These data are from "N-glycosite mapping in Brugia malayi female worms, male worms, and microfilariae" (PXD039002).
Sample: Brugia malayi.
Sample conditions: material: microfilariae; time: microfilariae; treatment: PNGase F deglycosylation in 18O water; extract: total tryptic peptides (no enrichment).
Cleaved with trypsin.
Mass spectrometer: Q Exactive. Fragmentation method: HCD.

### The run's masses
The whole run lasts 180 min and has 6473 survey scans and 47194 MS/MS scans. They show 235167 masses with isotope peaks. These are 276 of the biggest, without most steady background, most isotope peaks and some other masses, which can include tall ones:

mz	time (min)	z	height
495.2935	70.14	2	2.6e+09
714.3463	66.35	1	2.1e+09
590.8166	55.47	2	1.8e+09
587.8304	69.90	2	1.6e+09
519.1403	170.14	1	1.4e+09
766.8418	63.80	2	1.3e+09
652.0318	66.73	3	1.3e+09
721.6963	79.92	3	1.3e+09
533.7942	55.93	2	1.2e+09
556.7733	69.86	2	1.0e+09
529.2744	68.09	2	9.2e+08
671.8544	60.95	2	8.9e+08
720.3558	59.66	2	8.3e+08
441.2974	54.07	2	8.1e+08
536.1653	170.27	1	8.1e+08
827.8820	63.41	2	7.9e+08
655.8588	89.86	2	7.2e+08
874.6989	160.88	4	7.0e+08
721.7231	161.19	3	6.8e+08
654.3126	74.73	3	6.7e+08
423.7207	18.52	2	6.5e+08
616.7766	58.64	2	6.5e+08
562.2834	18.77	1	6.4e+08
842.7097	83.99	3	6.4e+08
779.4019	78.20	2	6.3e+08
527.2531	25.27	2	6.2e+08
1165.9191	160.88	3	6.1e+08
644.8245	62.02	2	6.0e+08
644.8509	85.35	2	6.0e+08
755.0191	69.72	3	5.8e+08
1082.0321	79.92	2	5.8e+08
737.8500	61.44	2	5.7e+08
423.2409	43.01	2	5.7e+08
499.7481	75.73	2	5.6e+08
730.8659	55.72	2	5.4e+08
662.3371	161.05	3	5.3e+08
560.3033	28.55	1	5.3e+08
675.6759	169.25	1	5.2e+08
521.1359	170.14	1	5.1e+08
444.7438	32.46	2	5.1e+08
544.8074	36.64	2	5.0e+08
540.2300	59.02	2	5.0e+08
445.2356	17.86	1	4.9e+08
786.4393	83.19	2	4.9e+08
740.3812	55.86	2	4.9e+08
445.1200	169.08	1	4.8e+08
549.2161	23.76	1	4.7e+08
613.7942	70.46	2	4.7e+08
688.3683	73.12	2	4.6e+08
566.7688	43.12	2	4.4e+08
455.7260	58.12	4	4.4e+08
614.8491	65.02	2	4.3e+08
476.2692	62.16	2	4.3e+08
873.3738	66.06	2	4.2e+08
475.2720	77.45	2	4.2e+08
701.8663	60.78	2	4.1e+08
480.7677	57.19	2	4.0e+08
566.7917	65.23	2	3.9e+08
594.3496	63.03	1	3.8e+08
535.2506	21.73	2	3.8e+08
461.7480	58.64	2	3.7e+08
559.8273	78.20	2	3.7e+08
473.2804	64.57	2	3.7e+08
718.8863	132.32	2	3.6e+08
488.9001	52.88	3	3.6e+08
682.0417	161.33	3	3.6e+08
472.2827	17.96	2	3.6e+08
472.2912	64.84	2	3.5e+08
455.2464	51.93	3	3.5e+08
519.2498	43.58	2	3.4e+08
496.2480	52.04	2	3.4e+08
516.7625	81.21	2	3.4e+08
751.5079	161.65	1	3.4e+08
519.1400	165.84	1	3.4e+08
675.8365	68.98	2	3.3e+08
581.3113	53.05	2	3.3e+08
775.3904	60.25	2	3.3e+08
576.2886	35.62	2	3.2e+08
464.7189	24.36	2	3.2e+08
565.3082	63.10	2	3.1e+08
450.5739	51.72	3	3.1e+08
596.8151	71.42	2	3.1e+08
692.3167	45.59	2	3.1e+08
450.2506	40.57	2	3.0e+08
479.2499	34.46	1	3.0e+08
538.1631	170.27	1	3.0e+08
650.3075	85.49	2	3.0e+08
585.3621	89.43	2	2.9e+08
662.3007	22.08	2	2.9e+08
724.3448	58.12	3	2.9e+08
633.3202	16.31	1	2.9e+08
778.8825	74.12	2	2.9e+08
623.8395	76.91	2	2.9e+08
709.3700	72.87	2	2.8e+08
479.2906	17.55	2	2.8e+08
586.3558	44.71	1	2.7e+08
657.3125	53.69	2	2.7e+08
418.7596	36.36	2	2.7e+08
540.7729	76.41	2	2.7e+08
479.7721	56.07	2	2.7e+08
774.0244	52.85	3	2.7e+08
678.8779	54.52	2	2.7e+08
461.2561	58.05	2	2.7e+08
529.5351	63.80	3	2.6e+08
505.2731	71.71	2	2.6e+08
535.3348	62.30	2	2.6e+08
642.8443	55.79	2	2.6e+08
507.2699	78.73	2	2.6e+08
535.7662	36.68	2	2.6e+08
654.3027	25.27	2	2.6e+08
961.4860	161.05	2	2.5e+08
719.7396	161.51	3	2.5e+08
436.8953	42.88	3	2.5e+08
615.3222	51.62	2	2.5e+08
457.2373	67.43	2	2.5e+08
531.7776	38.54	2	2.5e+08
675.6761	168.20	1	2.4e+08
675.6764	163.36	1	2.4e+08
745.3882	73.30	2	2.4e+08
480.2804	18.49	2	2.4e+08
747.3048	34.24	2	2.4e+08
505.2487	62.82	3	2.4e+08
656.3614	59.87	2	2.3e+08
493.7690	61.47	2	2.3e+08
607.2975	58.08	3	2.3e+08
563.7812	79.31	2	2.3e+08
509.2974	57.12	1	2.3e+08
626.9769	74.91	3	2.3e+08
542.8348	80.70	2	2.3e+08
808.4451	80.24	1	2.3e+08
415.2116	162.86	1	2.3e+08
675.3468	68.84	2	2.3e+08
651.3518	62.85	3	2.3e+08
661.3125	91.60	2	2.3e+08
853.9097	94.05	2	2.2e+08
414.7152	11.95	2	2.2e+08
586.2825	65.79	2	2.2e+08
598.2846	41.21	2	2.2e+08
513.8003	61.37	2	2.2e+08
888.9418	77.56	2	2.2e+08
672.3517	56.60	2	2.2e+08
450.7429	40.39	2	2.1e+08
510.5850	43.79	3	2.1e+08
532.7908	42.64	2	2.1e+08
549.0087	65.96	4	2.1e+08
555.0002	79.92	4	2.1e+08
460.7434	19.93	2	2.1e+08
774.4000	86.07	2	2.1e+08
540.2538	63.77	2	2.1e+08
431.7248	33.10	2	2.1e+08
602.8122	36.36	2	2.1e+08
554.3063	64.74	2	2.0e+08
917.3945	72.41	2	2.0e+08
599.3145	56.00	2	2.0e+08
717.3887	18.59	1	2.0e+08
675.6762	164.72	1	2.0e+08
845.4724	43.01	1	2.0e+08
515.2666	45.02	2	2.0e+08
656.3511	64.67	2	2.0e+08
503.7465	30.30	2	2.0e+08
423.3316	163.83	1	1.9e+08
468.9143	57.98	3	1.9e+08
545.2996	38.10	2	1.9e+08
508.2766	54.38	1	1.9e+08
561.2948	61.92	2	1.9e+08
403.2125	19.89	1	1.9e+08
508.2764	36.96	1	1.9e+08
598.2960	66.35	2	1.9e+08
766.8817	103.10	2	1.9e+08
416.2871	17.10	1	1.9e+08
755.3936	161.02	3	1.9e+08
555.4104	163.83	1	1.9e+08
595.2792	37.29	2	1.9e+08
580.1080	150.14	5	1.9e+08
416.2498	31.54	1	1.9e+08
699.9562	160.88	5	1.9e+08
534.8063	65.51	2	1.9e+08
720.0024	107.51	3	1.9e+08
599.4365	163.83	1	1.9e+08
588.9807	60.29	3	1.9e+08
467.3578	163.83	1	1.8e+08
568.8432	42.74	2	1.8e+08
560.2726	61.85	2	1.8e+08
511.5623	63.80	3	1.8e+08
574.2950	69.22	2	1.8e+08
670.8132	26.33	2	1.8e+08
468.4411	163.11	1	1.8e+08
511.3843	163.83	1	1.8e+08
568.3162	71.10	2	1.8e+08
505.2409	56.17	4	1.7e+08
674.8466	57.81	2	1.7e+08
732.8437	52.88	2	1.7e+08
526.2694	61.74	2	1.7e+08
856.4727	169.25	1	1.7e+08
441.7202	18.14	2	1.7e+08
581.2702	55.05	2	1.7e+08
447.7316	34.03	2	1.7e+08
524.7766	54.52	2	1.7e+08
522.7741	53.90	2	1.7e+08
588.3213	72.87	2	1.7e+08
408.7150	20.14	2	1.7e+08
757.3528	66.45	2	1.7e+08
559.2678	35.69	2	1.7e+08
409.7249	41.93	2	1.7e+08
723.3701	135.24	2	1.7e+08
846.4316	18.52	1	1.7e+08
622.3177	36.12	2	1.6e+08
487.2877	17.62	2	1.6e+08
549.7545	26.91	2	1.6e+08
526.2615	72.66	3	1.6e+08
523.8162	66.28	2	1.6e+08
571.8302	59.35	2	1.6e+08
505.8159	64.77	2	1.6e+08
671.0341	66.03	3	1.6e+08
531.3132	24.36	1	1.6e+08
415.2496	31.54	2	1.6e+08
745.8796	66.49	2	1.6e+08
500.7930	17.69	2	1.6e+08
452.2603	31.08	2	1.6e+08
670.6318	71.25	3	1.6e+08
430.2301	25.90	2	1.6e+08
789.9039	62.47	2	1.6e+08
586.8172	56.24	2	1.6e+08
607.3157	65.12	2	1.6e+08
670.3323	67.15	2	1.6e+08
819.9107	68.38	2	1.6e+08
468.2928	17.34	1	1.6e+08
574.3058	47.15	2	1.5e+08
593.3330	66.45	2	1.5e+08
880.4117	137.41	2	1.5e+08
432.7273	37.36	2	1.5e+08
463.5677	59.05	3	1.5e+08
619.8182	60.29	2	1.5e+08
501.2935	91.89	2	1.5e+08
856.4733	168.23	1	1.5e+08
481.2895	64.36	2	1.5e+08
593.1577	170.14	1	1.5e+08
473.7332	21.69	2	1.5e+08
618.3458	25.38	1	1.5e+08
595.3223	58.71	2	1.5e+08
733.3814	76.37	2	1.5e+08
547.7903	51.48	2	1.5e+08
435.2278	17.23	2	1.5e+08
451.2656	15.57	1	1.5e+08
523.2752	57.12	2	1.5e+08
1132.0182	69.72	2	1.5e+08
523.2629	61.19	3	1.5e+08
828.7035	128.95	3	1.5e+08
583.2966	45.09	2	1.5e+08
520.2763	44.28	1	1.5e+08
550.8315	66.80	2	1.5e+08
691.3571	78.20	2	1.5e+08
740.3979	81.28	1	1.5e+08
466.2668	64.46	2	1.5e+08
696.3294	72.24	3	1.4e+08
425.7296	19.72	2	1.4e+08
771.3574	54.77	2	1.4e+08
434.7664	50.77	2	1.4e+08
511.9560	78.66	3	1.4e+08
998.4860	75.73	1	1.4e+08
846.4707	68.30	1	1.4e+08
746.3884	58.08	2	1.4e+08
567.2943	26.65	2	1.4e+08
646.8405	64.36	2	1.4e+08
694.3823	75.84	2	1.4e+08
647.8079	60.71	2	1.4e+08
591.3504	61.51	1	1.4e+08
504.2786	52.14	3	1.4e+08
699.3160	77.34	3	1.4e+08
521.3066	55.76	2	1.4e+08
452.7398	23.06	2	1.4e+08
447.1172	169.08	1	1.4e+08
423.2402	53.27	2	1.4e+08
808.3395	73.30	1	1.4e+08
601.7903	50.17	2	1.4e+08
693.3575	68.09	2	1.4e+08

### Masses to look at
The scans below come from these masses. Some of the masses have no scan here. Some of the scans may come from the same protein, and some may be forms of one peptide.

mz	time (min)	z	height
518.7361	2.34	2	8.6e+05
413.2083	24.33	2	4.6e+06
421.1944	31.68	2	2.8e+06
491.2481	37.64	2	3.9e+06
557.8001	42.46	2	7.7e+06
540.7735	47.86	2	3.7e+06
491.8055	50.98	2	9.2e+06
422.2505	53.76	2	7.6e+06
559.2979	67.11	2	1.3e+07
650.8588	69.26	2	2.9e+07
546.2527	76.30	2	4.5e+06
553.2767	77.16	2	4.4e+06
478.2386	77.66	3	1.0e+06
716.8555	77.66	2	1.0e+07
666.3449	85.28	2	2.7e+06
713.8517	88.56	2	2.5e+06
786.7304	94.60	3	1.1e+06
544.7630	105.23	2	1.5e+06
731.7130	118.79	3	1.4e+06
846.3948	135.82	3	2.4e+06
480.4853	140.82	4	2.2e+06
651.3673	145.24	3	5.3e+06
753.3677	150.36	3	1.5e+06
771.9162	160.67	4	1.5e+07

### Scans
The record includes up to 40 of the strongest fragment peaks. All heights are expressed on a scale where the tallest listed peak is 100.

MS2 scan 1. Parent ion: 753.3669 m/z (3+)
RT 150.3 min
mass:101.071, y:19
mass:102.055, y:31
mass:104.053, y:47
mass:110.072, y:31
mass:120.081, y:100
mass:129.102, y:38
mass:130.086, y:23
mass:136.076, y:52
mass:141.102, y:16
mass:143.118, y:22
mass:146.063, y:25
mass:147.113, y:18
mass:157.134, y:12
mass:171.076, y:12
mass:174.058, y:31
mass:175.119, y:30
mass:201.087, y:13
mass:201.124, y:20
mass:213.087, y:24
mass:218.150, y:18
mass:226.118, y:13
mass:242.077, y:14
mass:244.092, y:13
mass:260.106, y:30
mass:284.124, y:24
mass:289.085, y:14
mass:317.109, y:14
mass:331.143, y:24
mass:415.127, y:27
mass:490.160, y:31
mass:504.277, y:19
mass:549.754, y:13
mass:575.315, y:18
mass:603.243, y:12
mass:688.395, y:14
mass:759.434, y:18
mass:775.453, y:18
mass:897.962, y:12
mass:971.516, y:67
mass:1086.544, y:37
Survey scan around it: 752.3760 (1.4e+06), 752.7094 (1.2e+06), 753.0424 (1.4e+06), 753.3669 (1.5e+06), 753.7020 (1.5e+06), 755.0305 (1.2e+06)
Peptide: [+42.0106]-MDSGGIVDELIDPDALASLER, 0.99
Protein: Mitochondrial fission 1 protein (Bm1_26785, A0A0H5S2I6)
Fragment assignments:
175.119 y1+
504.277 y4+
575.315 y5+
688.395 y6+
759.434 y7+
971.516 y9+
1086.544 y10+
174.058 b1+
289.085 b2+
490.160 b5+
603.243 b6+
415.127 b4-H2O+
146.063 a1+
284.124 internal-PDA
317.109 internal-DSGG
102.055 E immonium
104.053 M immonium

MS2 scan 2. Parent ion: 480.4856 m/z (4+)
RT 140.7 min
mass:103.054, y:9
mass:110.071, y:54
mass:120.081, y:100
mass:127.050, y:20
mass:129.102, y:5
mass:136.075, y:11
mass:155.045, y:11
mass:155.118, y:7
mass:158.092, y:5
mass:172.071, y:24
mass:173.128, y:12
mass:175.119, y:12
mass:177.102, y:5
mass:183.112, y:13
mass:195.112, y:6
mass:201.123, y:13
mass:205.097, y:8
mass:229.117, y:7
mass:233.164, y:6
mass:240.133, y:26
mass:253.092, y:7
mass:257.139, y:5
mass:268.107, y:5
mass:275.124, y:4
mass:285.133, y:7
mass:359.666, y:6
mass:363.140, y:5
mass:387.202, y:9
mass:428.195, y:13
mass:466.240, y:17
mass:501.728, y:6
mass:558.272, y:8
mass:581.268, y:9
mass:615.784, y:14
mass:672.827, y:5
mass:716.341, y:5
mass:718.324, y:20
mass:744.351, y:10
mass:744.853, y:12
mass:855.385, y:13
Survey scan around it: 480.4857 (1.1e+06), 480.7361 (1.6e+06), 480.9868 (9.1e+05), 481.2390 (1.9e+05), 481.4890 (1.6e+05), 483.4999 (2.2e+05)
Peptide: GNIFGSLDLFHHDQYR, 0.99
Protein: Bm6398, isoform b (Bm6398, A0A0J9XUJ1)
Fragment assignments:
175.119 y1+
466.240 y3+
581.268 y4+
718.324 y5+
359.666 y5++
855.385 y6+
428.195 y6++
501.728 y7++
558.272 y8++
615.784 y9++
744.351 y12++
172.071 b2+
158.092 y1-NH3+
155.045 b2-NH3+
173.128 internal-SL-CO
177.102 internal-FG-CO
183.112 internal-SL-H2O
201.123 internal-SL
205.097 internal-FG
229.117 internal-LD
253.092 internal-HD
257.139 internal-FH-CO
275.124 internal-HH
285.133 internal-FH
110.071 H immonium
120.081 F immonium
136.075 Y immonium
744.853 y12++ isotope

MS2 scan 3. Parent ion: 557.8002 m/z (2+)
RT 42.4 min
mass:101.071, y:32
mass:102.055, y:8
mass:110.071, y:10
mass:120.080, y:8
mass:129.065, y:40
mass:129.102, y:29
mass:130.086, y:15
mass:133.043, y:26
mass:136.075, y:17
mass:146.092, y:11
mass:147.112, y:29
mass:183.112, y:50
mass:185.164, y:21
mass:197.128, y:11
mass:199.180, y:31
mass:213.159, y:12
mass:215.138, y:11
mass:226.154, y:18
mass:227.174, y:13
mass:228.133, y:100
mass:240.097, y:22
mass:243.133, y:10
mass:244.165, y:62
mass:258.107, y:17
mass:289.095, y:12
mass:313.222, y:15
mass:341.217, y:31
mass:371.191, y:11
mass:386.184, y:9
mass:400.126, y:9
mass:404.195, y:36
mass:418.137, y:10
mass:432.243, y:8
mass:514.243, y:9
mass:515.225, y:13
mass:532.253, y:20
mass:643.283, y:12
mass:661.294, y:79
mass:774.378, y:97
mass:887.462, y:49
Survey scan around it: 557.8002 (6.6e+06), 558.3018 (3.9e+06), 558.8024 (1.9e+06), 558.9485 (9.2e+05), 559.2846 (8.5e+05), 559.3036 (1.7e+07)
Peptide: GAVLIEQC[+57.0215]PK, 0.99
Protein: Bm6398, isoform b (Bm6398, A0A0J9XUJ1)
Fragment assignments:
147.112 y1+
244.165 y2+
404.195 y3+
532.253 y4+
661.294 y5+
774.378 y6+
887.462 y7+
129.065 b2+
228.133 b3+
341.217 b4+
129.102 y1-H2O+
130.086 y1-NH3+
226.154 y2-H2O+
386.184 y3-H2O+
514.243 y4-H2O+
515.225 y4-NH3+
643.283 y5-H2O+
101.071 a2+
313.222 a4+
185.164 internal-VL-CO
199.180 internal-LI-CO
213.159 internal-VL
215.138 internal-IE-CO
227.174 internal-LI
240.097 internal-EQ-H2O
243.133 internal-IE
258.107 internal-EQ
289.095 internal-QC[+57.0215]
371.191 internal-IEQ
400.126 internal-EQC[+57.0215]-H2O
418.137 internal-EQC[+57.0215]
102.055 E immonium
133.043 C(cam) immonium

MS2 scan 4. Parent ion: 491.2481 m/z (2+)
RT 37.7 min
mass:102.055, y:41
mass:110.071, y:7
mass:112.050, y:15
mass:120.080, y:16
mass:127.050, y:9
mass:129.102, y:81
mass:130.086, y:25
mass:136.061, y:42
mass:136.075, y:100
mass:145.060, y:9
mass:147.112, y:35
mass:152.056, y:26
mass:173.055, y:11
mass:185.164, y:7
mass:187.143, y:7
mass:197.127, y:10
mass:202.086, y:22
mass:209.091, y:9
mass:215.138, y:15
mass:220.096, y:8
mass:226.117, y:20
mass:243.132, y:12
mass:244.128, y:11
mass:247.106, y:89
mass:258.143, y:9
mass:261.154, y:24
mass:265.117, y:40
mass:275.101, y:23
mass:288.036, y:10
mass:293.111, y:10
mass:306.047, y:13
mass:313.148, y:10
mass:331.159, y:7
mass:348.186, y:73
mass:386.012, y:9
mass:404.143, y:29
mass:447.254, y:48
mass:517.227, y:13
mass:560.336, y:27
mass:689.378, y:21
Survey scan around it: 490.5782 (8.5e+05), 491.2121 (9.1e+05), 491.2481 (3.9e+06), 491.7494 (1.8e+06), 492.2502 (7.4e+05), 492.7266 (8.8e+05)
Peptide: EYELVSNK, 0.99
Protein: Bm6398, isoform b (Bm6398, A0A0J9XUJ1)
Fragment assignments:
147.112 y1+
261.154 y2+
348.186 y3+
447.254 y4+
560.336 y5+
689.378 y6+
293.111 b2+
129.102 y1-H2O+
130.086 y1-NH3+
244.128 y2-NH3+
331.159 y3-NH3+
275.101 b2-H2O+
404.143 b3-H2O+
517.227 b4-H2O+
102.055 a1+
265.117 a2+
215.138 internal-EL-CO
243.132 internal-EL
136.075 Y immonium

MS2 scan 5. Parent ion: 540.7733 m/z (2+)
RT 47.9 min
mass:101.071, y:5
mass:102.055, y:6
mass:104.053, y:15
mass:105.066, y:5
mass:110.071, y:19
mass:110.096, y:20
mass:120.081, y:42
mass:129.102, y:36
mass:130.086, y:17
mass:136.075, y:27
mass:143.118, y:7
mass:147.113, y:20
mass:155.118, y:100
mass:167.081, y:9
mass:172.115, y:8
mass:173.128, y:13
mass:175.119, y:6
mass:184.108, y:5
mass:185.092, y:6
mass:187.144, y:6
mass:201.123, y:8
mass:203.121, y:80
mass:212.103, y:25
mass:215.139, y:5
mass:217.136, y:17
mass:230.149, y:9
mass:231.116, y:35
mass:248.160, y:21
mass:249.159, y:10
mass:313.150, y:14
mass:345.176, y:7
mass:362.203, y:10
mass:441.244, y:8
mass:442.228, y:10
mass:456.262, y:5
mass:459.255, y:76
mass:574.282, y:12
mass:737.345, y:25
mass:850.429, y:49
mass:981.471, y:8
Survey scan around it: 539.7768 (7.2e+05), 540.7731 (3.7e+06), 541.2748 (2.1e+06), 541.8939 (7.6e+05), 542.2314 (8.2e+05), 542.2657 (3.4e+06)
Peptide: VMLYDPNTK, 0.99
Protein: Bm6940 (Bm6940, A0A0J9XZE2)
Fragment assignments:
147.113 y1+
248.160 y2+
362.203 y3+
459.255 y4+
574.282 y5+
737.345 y6+
850.429 y7+
981.471 y8+
231.116 b2+
129.102 y1-H2O+
130.086 y1-NH3+
230.149 y2-H2O+
345.176 y3-NH3+
441.244 y4-H2O+
442.228 y4-NH3+
203.121 a2+
184.108 internal-PN-CO
212.103 internal-PN
313.150 internal-PNT
104.053 M immonium
136.075 Y immonium

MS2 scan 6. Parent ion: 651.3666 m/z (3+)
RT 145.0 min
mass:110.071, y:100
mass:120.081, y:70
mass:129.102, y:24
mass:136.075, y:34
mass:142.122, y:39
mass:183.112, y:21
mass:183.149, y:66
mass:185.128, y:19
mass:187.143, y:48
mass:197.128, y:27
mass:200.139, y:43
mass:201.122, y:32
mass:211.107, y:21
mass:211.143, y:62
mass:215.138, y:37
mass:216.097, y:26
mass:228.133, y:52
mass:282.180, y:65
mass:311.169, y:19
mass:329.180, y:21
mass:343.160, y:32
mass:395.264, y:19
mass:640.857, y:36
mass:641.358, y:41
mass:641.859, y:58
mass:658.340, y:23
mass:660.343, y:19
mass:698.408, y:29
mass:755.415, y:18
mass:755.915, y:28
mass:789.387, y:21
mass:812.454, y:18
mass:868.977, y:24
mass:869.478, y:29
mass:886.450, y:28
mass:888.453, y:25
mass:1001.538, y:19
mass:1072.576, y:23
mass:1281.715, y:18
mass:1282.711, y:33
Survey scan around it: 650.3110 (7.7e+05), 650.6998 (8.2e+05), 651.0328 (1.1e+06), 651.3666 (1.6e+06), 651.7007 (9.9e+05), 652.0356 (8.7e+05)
Peptide: LTNLDIPLAIVEHQFAR with an M+2 precursor, 0.85
Protein: Bm6398, isoform b (Bm6398, A0A0J9XUJ1)
Fragment assignments:
658.340 y5+
886.450 y7+
640.857 y11++
215.138 b2+
329.180 b3+
197.128 b2-H2O+
311.169 b3-H2O+
187.143 a2+
282.180 internal-PLA
343.160 internal-NLD
395.264 internal-IPLA
110.071 H immonium
120.081 F immonium
641.358 y11++ isotope
641.859 y11++ 2nd isotope

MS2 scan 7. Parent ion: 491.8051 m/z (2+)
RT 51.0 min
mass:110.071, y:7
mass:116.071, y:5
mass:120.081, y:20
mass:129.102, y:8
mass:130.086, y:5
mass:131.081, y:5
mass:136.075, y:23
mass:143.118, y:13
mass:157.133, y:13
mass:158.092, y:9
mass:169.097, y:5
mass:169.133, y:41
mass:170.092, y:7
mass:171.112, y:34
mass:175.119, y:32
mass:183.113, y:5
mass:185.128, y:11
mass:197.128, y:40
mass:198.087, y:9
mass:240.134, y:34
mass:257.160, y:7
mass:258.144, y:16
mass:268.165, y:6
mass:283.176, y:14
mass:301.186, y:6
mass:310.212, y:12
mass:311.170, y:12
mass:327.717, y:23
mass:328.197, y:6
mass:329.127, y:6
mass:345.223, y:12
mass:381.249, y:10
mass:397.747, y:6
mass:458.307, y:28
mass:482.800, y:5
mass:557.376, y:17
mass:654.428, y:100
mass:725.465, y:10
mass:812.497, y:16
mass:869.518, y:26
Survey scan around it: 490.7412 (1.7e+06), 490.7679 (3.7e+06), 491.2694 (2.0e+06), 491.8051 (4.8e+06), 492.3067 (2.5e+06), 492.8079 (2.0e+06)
Peptide: LGSAPVIAVR, 0.99
Protein: Bm6398, isoform b (Bm6398, A0A0J9XUJ1)
Fragment assignments:
175.119 y1+
345.223 y3+
458.307 y4+
557.376 y5+
654.428 y6+
327.717 y6++
725.465 y7+
812.497 y8+
869.518 y9+
171.112 b2+
258.144 b3+
158.092 y1-NH3+
257.160 y2-NH3+
328.197 y3-NH3+
397.747 y8-H2O++
240.134 b3-H2O+
311.170 b4-H2O+
143.118 a2+
482.800 precursor-H2O++
157.133 internal-IA-CO
169.097 internal-AP
169.133 internal-PV-CO
185.128 internal-IA
197.128 internal-PV
268.165 internal-APV
310.212 internal-PVI
381.249 internal-APVI

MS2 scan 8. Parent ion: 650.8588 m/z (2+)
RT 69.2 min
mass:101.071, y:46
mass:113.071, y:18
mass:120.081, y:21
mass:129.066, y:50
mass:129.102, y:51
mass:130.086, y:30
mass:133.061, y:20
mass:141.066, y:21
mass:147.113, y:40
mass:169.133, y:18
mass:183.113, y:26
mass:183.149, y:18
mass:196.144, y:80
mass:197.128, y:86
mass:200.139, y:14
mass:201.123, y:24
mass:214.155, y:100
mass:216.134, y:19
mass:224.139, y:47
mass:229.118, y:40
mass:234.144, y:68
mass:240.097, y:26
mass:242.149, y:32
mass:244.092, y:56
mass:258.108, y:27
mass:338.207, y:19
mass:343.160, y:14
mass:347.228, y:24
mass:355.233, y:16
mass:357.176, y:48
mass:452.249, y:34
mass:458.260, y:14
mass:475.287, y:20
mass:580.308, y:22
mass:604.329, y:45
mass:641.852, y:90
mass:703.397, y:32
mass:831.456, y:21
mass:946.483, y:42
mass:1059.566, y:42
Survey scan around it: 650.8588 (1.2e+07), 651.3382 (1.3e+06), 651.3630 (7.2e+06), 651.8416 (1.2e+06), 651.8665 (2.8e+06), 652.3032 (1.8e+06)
Peptide: QLLDQVEQISK, 0.99
Protein: Bm6940 (Bm6940, A0A0J9XZE2)
Fragment assignments:
147.113 y1+
234.144 y2+
347.228 y3+
475.287 y4+
604.329 y5+
703.397 y6+
831.456 y7+
946.483 y8+
1059.566 y9+
242.149 b2+
355.233 b3+
129.102 y1-H2O+
130.086 y1-NH3+
216.134 y2-H2O+
458.260 y4-NH3+
224.139 b2-H2O+
338.207 b3-NH3+
452.249 b4-H2O+
580.308 b5-H2O+
101.071 a1+
214.155 a2+
641.852 precursor-H2O++
183.113 internal-IS-H2O
201.123 internal-IS
229.118 internal-LD
240.097 internal-EQ-H2O
244.092 internal-DQ
258.108 internal-EQ
343.160 internal-DQV
357.176 internal-LDQ

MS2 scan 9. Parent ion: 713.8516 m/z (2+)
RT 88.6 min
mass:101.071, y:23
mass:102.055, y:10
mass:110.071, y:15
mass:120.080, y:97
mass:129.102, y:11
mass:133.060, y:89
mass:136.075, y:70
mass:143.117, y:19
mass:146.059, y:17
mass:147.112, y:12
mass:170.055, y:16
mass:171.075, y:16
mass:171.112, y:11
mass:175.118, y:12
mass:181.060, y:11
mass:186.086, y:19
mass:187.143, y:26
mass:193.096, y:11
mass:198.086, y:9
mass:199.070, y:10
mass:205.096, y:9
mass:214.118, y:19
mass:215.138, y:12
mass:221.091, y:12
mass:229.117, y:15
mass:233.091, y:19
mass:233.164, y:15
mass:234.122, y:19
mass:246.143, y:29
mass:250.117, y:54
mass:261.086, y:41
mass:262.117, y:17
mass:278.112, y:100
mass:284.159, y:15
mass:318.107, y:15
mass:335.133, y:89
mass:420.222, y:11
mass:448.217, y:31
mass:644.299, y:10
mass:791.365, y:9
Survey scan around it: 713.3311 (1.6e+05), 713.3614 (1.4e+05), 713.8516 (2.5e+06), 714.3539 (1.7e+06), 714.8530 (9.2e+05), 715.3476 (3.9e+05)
Peptide: NYGIVNFGQSTLN, 0.85
Protein: Bm6398, isoform b (Bm6398, A0A0J9XUJ1)
Fragment assignments:
133.060 y1+
246.143 y2+
278.112 b2+
335.133 b3+
448.217 b4+
229.117 y2-NH3+
261.086 b2-NH3+
318.107 b3-NH3+
644.299 b6-NH3+
791.365 b7-NH3+
250.117 a2+
420.222 a4+
143.117 internal-GI-CO
171.112 internal-GI
186.086 internal-GQ
187.143 internal-TL-CO
193.096 internal-YG-CO
205.096 internal-FG
214.118 internal-VN
215.138 internal-TL
221.091 internal-YG
234.122 internal-NF-CO
262.117 internal-NF
101.071 Q immonium
120.080 F immonium
136.075 Y immonium

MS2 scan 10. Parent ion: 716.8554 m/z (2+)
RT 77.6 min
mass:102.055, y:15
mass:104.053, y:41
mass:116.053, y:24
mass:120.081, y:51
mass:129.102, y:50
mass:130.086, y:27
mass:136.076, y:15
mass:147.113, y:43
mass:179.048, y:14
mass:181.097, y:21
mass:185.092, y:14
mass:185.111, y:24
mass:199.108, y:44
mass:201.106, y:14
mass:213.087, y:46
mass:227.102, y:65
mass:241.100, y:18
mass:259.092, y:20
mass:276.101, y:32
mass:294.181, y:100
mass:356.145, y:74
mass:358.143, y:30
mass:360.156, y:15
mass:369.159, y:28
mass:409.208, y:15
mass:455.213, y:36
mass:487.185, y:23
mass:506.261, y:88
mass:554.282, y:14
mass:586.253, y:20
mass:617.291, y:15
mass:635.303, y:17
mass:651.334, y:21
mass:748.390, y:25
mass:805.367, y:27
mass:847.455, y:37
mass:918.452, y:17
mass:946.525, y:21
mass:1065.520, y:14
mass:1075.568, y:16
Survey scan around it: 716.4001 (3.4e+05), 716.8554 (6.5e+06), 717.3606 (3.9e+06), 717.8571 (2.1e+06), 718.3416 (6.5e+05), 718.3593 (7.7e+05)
Peptide: MPEEVVIEPDFK, 0.99
Protein: Bm6398, isoform b (Bm6398, A0A0J9XUJ1)
Fragment assignments:
147.113 y1+
294.181 y2+
409.208 y3+
506.261 y4+
635.303 y5+
748.390 y6+
847.455 y7+
946.525 y8+
1075.568 y9+
651.334 y11++
358.143 b3+
487.185 b4+
586.253 b5+
129.102 y1-H2O+
130.086 y1-NH3+
617.291 y5-H2O+
201.106 a2+
185.092 internal-PD-CO
199.108 internal-PE-CO
213.087 internal-PD
227.102 internal-PE
259.092 internal-EE
356.145 internal-PEE
360.156 internal-PDF
455.213 internal-PEEV
554.282 internal-PEEVV
102.055 E immonium
104.053 M immonium
120.081 F immonium

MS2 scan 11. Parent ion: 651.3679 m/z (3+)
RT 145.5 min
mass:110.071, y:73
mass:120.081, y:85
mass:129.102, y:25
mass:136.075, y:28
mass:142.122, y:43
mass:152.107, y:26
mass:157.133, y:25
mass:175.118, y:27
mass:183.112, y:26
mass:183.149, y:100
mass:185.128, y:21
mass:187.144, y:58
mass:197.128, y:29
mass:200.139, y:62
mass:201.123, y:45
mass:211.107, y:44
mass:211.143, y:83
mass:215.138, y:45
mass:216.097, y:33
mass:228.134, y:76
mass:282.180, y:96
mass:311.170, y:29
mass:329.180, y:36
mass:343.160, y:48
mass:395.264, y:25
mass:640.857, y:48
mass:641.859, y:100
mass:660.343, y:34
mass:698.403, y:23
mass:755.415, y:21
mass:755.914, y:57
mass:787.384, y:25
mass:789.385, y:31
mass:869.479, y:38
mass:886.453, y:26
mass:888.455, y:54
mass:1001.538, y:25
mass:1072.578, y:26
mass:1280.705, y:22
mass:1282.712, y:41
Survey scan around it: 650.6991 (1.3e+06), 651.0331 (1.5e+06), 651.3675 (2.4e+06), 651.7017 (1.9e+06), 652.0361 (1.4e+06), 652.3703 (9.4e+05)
Peptide: LTNLDIPLAIVEHQFAR with an M+2 precursor, 0.90
Protein: Bm6398, isoform b (Bm6398, A0A0J9XUJ1)
Fragment assignments:
175.118 y1+
787.384 y6+
886.453 y7+
1280.705 y11+
640.857 y11++
215.138 b2+
329.180 b3+
197.128 b2-H2O+
311.170 b3-H2O+
187.144 a2+
282.180 internal-PLA
343.160 internal-NLD
395.264 internal-IPLA
110.071 H immonium
120.081 F immonium

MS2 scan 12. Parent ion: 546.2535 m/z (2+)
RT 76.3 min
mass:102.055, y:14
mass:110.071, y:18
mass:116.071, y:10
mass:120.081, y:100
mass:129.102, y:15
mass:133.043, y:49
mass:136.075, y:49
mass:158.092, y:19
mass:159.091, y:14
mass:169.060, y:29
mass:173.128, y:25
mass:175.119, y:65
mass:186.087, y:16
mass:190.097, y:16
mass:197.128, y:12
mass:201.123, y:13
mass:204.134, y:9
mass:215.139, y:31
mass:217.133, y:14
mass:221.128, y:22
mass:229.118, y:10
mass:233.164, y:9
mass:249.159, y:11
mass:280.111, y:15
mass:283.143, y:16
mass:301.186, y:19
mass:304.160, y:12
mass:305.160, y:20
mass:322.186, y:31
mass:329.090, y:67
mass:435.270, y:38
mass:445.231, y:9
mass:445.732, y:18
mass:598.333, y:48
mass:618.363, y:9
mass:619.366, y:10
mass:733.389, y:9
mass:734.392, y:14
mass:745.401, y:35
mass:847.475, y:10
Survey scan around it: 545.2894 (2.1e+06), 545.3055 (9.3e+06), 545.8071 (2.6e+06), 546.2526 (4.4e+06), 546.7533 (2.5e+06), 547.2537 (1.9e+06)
Peptide: EGC[+57.0215]FYLFR, 0.99
Protein: Bm6398, isoform b (Bm6398, A0A0J9XUJ1)
Fragment assignments:
175.119 y1+
322.186 y2+
435.270 y3+
598.333 y4+
745.401 y5+
158.092 y1-NH3+
305.160 y2-NH3+
169.060 b2-H2O+
329.090 b3-H2O+
102.055 a1+
120.081 F immonium
133.043 C(cam) immonium
136.075 Y immonium

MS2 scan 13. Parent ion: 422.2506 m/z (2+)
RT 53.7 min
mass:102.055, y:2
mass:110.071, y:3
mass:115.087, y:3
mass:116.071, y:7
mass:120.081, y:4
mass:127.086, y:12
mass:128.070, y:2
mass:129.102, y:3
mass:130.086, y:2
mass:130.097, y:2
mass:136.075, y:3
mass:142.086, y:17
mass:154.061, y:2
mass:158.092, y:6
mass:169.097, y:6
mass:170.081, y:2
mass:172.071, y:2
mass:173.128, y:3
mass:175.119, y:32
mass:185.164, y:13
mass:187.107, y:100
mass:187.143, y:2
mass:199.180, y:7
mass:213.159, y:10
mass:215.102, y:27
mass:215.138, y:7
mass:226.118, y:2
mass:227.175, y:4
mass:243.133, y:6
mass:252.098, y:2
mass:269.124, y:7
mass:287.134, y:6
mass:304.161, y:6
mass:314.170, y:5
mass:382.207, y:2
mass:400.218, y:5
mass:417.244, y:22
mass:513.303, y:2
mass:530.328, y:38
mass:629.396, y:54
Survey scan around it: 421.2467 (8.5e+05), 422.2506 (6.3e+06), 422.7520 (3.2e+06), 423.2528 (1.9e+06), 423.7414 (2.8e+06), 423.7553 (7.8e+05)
Peptide: DVVLLER, 0.80
Protein: Bm6398, isoform b (Bm6398, A0A0J9XUJ1), if the peptide is right
Fragment assignments:
175.119 y1+
304.161 y2+
417.244 y3+
530.328 y4+
629.396 y5+
215.102 b2+
314.170 b3+
158.092 y1-NH3+
287.134 y2-NH3+
400.218 y3-NH3+
513.303 y4-NH3+
187.107 a2+
185.164 internal-VL-CO
199.180 internal-LL-CO
213.159 internal-VL
215.138 internal-LE-CO
227.175 internal-LL
243.133 internal-LE
102.055 E immonium

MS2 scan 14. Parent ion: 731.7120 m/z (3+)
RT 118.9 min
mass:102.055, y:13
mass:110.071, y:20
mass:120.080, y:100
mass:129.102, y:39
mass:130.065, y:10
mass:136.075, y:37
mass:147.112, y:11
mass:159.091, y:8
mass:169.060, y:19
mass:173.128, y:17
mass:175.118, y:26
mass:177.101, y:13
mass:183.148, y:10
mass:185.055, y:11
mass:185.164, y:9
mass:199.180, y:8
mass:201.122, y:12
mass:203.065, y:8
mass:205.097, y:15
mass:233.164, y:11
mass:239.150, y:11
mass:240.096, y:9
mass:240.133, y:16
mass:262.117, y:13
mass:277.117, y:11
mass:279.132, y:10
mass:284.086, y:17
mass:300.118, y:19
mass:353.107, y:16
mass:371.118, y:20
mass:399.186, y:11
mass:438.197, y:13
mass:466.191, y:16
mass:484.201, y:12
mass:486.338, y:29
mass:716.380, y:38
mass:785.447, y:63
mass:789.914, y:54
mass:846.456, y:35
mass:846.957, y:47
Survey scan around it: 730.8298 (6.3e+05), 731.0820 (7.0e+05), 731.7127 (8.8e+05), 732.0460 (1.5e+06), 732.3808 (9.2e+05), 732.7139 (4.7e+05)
Peptide: EGDSLLFGGFEQKPSDVVIR, 0.90
Protein: Bm6398, isoform b (Bm6398, A0A0J9XUJ1)
Fragment assignments:
175.118 y1+
486.338 y4+
785.447 y7+
716.380 y13++
789.914 y14++
846.456 y15++
169.060 b2-H2O+
284.086 b3-H2O+
371.118 b4-H2O+
484.201 b5-H2O+
102.055 a1+
173.128 internal-SL-CO
177.101 internal-FG-CO
185.055 internal-DS-H2O
201.122 internal-SL
203.065 internal-DS
205.097 internal-FG
262.117 internal-FGG
277.117 internal-FE
300.118 internal-PSD
399.186 internal-PSDV
120.080 F immonium
846.957 y15++ isotope

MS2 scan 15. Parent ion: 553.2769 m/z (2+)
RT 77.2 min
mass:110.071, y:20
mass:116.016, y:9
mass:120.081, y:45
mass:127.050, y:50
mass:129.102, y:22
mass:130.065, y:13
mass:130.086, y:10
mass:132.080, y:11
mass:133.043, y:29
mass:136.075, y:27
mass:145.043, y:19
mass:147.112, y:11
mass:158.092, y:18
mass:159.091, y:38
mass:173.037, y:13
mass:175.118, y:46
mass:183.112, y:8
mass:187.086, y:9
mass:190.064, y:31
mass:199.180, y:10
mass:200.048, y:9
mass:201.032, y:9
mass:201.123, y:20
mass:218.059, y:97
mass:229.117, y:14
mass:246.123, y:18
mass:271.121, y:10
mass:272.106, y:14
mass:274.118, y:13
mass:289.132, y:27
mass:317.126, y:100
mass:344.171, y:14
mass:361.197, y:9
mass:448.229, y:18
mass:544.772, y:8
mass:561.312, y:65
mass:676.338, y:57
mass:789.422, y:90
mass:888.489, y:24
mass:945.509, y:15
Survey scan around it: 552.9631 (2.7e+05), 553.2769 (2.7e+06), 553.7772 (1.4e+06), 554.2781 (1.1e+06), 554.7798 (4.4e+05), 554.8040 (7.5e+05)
Peptide: C[+57.0215]GVIDLSWR, 0.99
Protein: Bm6398, isoform b (Bm6398, A0A0J9XUJ1)
Fragment assignments:
175.118 y1+
361.197 y2+
448.229 y3+
561.312 y4+
676.338 y5+
789.422 y6+
888.489 y7+
945.509 y8+
218.059 b2+
317.126 b3+
158.092 y1-NH3+
344.171 y2-NH3+
200.048 b2-H2O+
133.043 a1+
190.064 a2+
289.132 a3+
183.112 internal-LS-H2O
201.123 internal-LS
229.117 internal-ID
246.123 internal-SW-CO
274.118 internal-SW
159.091 W immonium

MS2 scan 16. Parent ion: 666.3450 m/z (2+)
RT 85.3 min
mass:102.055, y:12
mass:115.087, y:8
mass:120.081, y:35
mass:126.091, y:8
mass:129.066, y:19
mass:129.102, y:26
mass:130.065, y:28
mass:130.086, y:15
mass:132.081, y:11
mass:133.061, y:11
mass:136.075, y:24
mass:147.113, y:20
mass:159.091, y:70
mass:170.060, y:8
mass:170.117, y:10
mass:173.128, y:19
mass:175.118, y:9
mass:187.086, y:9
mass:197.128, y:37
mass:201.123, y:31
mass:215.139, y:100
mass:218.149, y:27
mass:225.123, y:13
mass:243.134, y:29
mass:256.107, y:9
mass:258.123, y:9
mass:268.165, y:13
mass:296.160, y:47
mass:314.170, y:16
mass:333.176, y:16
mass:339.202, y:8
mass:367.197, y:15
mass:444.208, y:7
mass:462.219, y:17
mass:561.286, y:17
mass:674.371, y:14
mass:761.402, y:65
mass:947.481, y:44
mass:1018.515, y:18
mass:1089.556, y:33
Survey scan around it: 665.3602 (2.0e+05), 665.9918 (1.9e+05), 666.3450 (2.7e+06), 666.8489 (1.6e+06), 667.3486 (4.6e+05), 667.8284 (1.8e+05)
Peptide: EIAAWSLVEDAK, 0.99
Protein: Bm9873 (Bma-npp-23, A0A0K0K0T1)
Fragment assignments:
147.113 y1+
218.149 y2+
333.176 y3+
462.219 y4+
561.286 y5+
674.371 y6+
761.402 y7+
947.481 y8+
1018.515 y9+
1089.556 y10+
243.134 b2+
314.170 b3+
129.102 y1-H2O+
130.086 y1-NH3+
201.123 y2-NH3+
444.208 y4-H2O+
225.123 b2-H2O+
296.160 b3-H2O+
367.197 b4-H2O+
102.055 a1+
215.139 a2+
258.123 internal-AW
159.091 W immonium

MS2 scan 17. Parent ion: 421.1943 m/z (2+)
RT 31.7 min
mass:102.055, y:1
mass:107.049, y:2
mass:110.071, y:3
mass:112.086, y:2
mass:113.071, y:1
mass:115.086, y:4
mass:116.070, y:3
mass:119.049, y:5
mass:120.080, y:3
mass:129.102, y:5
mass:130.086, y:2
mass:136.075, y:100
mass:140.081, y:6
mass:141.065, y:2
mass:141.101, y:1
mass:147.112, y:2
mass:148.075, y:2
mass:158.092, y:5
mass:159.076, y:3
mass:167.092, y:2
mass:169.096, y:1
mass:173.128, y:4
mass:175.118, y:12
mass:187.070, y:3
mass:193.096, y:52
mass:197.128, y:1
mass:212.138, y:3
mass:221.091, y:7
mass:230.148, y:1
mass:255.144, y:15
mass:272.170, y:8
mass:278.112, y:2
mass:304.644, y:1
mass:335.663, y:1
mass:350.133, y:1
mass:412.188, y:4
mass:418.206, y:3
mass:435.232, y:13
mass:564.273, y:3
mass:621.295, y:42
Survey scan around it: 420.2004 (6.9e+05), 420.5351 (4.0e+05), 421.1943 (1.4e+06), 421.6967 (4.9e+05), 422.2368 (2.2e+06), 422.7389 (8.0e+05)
Peptide: GYGEYPR, 0.98
Protein: Bm6940 (Bm6940, A0A0J9XZE2)
Fragment assignments:
175.118 y1+
272.170 y2+
435.232 y3+
564.273 y4+
621.295 y5+
221.091 b2+
278.112 b3+
158.092 y1-NH3+
255.144 y2-NH3+
418.206 y3-NH3+
193.096 a2+
412.188 precursor-H2O++
159.076 internal-GE-CO
187.070 internal-GE
350.133 internal-YGE
102.055 E immonium
112.086 R-NH3 immonium
136.075 Y immonium

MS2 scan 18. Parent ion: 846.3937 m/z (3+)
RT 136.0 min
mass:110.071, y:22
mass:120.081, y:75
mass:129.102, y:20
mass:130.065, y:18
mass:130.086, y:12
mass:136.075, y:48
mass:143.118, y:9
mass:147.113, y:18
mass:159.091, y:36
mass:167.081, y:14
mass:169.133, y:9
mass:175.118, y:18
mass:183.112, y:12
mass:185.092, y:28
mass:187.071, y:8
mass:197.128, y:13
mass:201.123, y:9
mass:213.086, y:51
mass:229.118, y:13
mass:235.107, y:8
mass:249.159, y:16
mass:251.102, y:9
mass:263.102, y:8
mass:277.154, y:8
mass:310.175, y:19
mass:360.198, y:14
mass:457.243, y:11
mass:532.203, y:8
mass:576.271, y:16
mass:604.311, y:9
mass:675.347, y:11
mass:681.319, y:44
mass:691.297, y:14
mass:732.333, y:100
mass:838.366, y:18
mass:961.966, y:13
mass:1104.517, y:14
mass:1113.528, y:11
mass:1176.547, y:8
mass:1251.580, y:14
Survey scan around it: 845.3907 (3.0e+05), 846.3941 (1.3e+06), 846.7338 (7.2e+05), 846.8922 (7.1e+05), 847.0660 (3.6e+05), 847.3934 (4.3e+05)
Peptide: YLADWIIDGEPPSELFDTDANR, 0.90
Protein: Bm6398, isoform b (Bm6398, A0A0J9XUJ1)
Fragment assignments:
175.118 y1+
360.198 y3+
576.271 y5+
691.297 y6+
838.366 y7+
681.319 y12++
277.154 b2+
1176.547 b10+
249.159 a2+
120.081 F immonium
136.075 Y immonium
159.091 W immonium

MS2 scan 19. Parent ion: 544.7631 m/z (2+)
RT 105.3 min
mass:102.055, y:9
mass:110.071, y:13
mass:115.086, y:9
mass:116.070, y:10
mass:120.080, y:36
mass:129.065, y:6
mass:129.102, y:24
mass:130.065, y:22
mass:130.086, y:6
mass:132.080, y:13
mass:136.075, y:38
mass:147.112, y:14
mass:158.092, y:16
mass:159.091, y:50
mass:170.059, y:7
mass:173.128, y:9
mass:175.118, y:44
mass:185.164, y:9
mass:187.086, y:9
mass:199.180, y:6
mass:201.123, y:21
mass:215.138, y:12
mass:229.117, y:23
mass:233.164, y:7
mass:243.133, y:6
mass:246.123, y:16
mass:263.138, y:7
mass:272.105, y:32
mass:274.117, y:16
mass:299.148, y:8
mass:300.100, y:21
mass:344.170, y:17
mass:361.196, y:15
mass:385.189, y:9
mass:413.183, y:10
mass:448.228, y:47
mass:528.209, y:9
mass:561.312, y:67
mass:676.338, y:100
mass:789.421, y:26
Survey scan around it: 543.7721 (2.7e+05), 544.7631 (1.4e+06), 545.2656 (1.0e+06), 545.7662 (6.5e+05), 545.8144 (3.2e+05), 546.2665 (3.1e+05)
Against scan 15, the neutral mass is about 17.03 Da lighter. Recurring here: scan 15's y1+, y2+, y3+, y4+, y5+ and y6+. Shifted by that mass: scan 15's b3+ to 300.100.
Peptide: C[+39.9949]GVIDLSWR, 0.70
Protein: Bm6398, isoform b (Bm6398, A0A0J9XUJ1), if the peptide is right
Fragment assignments:
175.118 y1+
361.196 y2+
448.228 y3+
561.312 y4+
676.338 y5+
789.421 y6+
300.100 b3+
413.183 b4+
528.209 b5+
158.092 y1-NH3+
344.170 y2-NH3+
272.105 a3+
385.189 a4+
173.128 internal-LS-CO
201.123 internal-LS
229.117 internal-ID
246.123 internal-SW-CO
274.117 internal-SW
159.091 W immonium

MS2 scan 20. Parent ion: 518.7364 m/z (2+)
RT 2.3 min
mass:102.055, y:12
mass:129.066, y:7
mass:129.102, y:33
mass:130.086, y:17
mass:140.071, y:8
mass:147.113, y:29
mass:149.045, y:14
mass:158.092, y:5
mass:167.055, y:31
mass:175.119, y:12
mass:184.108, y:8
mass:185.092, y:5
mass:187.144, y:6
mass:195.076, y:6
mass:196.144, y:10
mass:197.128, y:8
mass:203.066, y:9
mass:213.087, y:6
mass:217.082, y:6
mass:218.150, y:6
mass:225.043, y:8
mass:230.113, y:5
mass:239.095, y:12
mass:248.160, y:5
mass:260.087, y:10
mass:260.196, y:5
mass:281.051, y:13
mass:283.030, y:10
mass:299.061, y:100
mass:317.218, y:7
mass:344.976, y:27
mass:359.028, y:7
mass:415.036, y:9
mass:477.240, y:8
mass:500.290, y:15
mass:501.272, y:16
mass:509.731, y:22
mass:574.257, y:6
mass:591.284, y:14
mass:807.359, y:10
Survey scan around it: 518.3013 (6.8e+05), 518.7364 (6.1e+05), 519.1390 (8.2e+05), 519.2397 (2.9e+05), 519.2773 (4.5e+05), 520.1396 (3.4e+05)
Peptide: QTSENTNSR, 0.99
Protein: Bm6940 (Bm6940, A0A0J9XZE2)
Fragment assignments:
175.119 y1+
477.240 y4+
591.284 y5+
807.359 y7+
230.113 b2+
158.092 y1-NH3+
574.257 y5-NH3+
213.087 b2-NH3+
509.731 precursor-H2O++
102.055 E immonium

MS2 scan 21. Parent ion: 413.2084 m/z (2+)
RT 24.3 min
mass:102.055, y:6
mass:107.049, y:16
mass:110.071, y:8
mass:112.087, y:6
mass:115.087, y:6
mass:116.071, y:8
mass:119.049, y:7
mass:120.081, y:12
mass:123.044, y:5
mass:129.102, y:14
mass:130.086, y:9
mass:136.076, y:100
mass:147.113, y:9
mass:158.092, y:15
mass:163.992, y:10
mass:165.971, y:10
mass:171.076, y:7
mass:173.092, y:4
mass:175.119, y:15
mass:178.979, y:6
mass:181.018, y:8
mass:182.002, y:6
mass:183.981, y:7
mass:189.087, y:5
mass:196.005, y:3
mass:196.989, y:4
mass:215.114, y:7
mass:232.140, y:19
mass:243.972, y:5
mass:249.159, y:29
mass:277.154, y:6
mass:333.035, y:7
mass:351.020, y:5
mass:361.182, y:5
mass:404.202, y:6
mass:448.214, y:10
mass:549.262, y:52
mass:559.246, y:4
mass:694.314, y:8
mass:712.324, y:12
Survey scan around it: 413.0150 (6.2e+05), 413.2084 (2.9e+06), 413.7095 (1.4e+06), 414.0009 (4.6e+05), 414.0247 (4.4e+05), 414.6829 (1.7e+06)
Peptide: LYTSEGR, 0.99
Protein: Bm6940 (Bm6940, A0A0J9XZE2)
Fragment assignments:
175.119 y1+
232.140 y2+
361.182 y3+
448.214 y4+
549.262 y5+
712.324 y6+
277.154 b2+
158.092 y1-NH3+
215.114 y2-NH3+
694.314 y6-H2O+
249.159 a2+
404.202 precursor-H2O++
171.076 internal-TS-H2O
189.087 internal-TS
102.055 E immonium
112.087 R-NH3 immonium
136.076 Y immonium

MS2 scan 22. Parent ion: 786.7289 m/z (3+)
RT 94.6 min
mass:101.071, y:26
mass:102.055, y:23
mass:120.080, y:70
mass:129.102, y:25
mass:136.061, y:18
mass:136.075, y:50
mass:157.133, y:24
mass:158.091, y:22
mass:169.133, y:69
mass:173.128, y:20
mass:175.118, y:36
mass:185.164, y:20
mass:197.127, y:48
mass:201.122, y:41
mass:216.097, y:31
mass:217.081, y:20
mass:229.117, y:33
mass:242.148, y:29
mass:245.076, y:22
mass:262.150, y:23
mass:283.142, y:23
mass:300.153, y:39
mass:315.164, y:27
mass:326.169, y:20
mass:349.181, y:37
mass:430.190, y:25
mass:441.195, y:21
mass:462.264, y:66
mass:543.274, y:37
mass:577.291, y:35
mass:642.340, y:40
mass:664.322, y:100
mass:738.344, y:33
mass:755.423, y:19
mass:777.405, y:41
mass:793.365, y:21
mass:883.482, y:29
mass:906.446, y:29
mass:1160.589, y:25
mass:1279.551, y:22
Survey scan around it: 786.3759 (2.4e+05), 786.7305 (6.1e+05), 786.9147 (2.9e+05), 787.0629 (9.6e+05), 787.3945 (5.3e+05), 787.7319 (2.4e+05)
Peptide: LDTGGVVIQPVEDEELSDLSSR, 0.99
Protein: HMG box domain-containing protein (Bma-swsn-3, A0A4E9F5H2)
Fragment assignments:
175.118 y1+
262.150 y2+
349.181 y3+
462.264 y4+
577.291 y5+
664.322 y6+
777.405 y7+
906.446 y8+
1279.551 y11+
738.344 y13++
229.117 b2+
543.274 b6+
642.340 b7+
755.423 b8+
883.482 b9+
158.091 y1-NH3+
793.365 y14-H2O++
201.122 a2+
169.133 internal-PV-CO
197.127 internal-PV
216.097 internal-TGG
217.081 internal-DT
242.148 internal-IQ
245.076 internal-ED
315.164 internal-TGGV
326.169 internal-PVE
441.195 internal-PVED
101.071 Q immonium
102.055 E immonium

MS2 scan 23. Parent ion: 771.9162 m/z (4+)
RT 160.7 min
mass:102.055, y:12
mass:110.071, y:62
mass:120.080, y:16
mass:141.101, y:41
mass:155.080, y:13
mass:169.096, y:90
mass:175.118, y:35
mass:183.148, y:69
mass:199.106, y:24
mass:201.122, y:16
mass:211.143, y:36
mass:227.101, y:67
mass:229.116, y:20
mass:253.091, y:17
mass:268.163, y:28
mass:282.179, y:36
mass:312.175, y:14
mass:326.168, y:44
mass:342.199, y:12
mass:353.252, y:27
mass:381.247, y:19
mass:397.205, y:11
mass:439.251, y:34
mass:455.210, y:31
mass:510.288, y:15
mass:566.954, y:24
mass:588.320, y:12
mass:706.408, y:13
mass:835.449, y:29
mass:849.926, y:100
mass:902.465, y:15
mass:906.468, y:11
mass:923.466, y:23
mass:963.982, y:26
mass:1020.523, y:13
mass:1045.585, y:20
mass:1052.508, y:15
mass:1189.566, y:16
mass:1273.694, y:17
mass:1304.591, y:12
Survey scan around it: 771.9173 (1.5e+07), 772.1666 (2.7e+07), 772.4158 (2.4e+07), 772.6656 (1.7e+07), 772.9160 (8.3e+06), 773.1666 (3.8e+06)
Peptide: IGPLPEVEPLLDLPAIIDHESTFYIHR, 0.98
Protein: Bm6398, isoform b (Bm6398, A0A0J9XUJ1)
Fragment assignments:
175.118 y1+
312.175 y2+
588.320 y4+
923.466 y7+
1052.508 y8+
1189.566 y9+
1304.591 y10+
849.926 y14++
566.954 y14+++
906.468 y15++
963.982 y16++
1020.523 y17++
268.163 b3+
381.247 b4+
706.408 b7+
835.449 b8+
1045.585 b10+
1273.694 b12+
353.252 a4+
141.101 internal-PA-CO
155.080 internal-GP
169.096 internal-PA
183.148 internal-PL-CO
199.106 internal-PE-CO
201.122 internal-EV-CO
211.143 internal-PL
227.101 internal-PE
229.116 internal-EV
253.091 internal-DH
282.179 internal-LPA
326.168 internal-PEV
342.199 internal-LLD
397.205 internal-DLPA
439.251 internal-LPEV
455.210 internal-PEVE
510.288 internal-PAIID
102.055 E immonium
110.071 H immonium
120.080 F immonium

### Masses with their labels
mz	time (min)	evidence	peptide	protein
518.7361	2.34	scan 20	QTSENTNSR	Bm6940 (A0A0J9XZE2)
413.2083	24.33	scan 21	LYTSEGR	Bm6940 (A0A0J9XZE2)
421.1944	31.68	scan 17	GYGEYPR	Bm6940 (A0A0J9XZE2)
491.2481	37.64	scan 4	EYELVSNK	Bm6398, isoform b (A0A0J9XUJ1)
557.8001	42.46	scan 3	GAVLIEQC[+57.0215]PK	Bm6398, isoform b (A0A0J9XUJ1)
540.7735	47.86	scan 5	VMLYDPNTK	Bm6940 (A0A0J9XZE2)
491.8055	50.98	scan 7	LGSAPVIAVR	Bm6398, isoform b (A0A0J9XUJ1)
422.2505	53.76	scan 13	DVVLLER (uncertain)	Bm6398, isoform b (A0A0J9XUJ1), if the peptide is right
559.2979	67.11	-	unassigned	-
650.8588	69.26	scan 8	QLLDQVEQISK	Bm6940 (A0A0J9XZE2)
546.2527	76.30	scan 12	EGC[+57.0215]FYLFR	Bm6398, isoform b (A0A0J9XUJ1)
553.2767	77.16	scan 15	C[+57.0215]GVIDLSWR	Bm6398, isoform b (A0A0J9XUJ1)
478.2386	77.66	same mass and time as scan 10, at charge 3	MPEEVVIEPDFK	Bm6398, isoform b (A0A0J9XUJ1)
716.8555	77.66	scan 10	MPEEVVIEPDFK	Bm6398, isoform b (A0A0J9XUJ1)
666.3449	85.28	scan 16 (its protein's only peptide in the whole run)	EIAAWSLVEDAK	Bma-npp-23 (rests on one peptide)
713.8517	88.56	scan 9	NYGIVNFGQSTLN	Bm6398, isoform b (A0A0J9XUJ1)
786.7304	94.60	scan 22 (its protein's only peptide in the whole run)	LDTGGVVIQPVEDEELSDLSSR	Bma-swsn-3 (rests on one peptide)
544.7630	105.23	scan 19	C[+39.9949]GVIDLSWR (uncertain)	Bm6398, isoform b (A0A0J9XUJ1), if the peptide is right
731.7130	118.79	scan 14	EGDSLLFGGFEQKPSDVVIR	Bm6398, isoform b (A0A0J9XUJ1)
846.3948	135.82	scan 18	YLADWIIDGEPPSELFDTDANR	Bm6398, isoform b (A0A0J9XUJ1)
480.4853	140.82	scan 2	GNIFGSLDLFHHDQYR	Bm6398, isoform b (A0A0J9XUJ1)
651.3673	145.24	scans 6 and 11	LTNLDIPLAIVEHQFAR with an M+2 precursor	Bm6398, isoform b (A0A0J9XUJ1)
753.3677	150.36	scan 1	[+42.0106]-MDSGGIVDELIDPDALASLER	Mitochondrial fission 1 protein (A0A0H5S2I6)
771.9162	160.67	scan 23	IGPLPEVEPLLDLPAIIDHESTFYIHR	Bm6398, isoform b (A0A0J9XUJ1)

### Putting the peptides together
- Scans 2, 3, 4, 6, 7, 9, 10, 11, 12, 14, 15, 18 and 23: 12 peptides of Bm6398, isoform b (Bm6398, A0A0J9XUJ1). These scans cover residues 195-204, 244-307, 314-325, 391-412, 460-467, 490-506, 544-559, 632-641 and 673-685 of its 840 residues. Scans 13 and 19 may belong here too.
- Scans 5, 8, 17, 20 and 21: 5 peptides of Bm6940 (Bm6940, A0A0J9XZE2). These scans cover residues 46-61, 80-86, 147-157 and 171-179 of its 212 residues.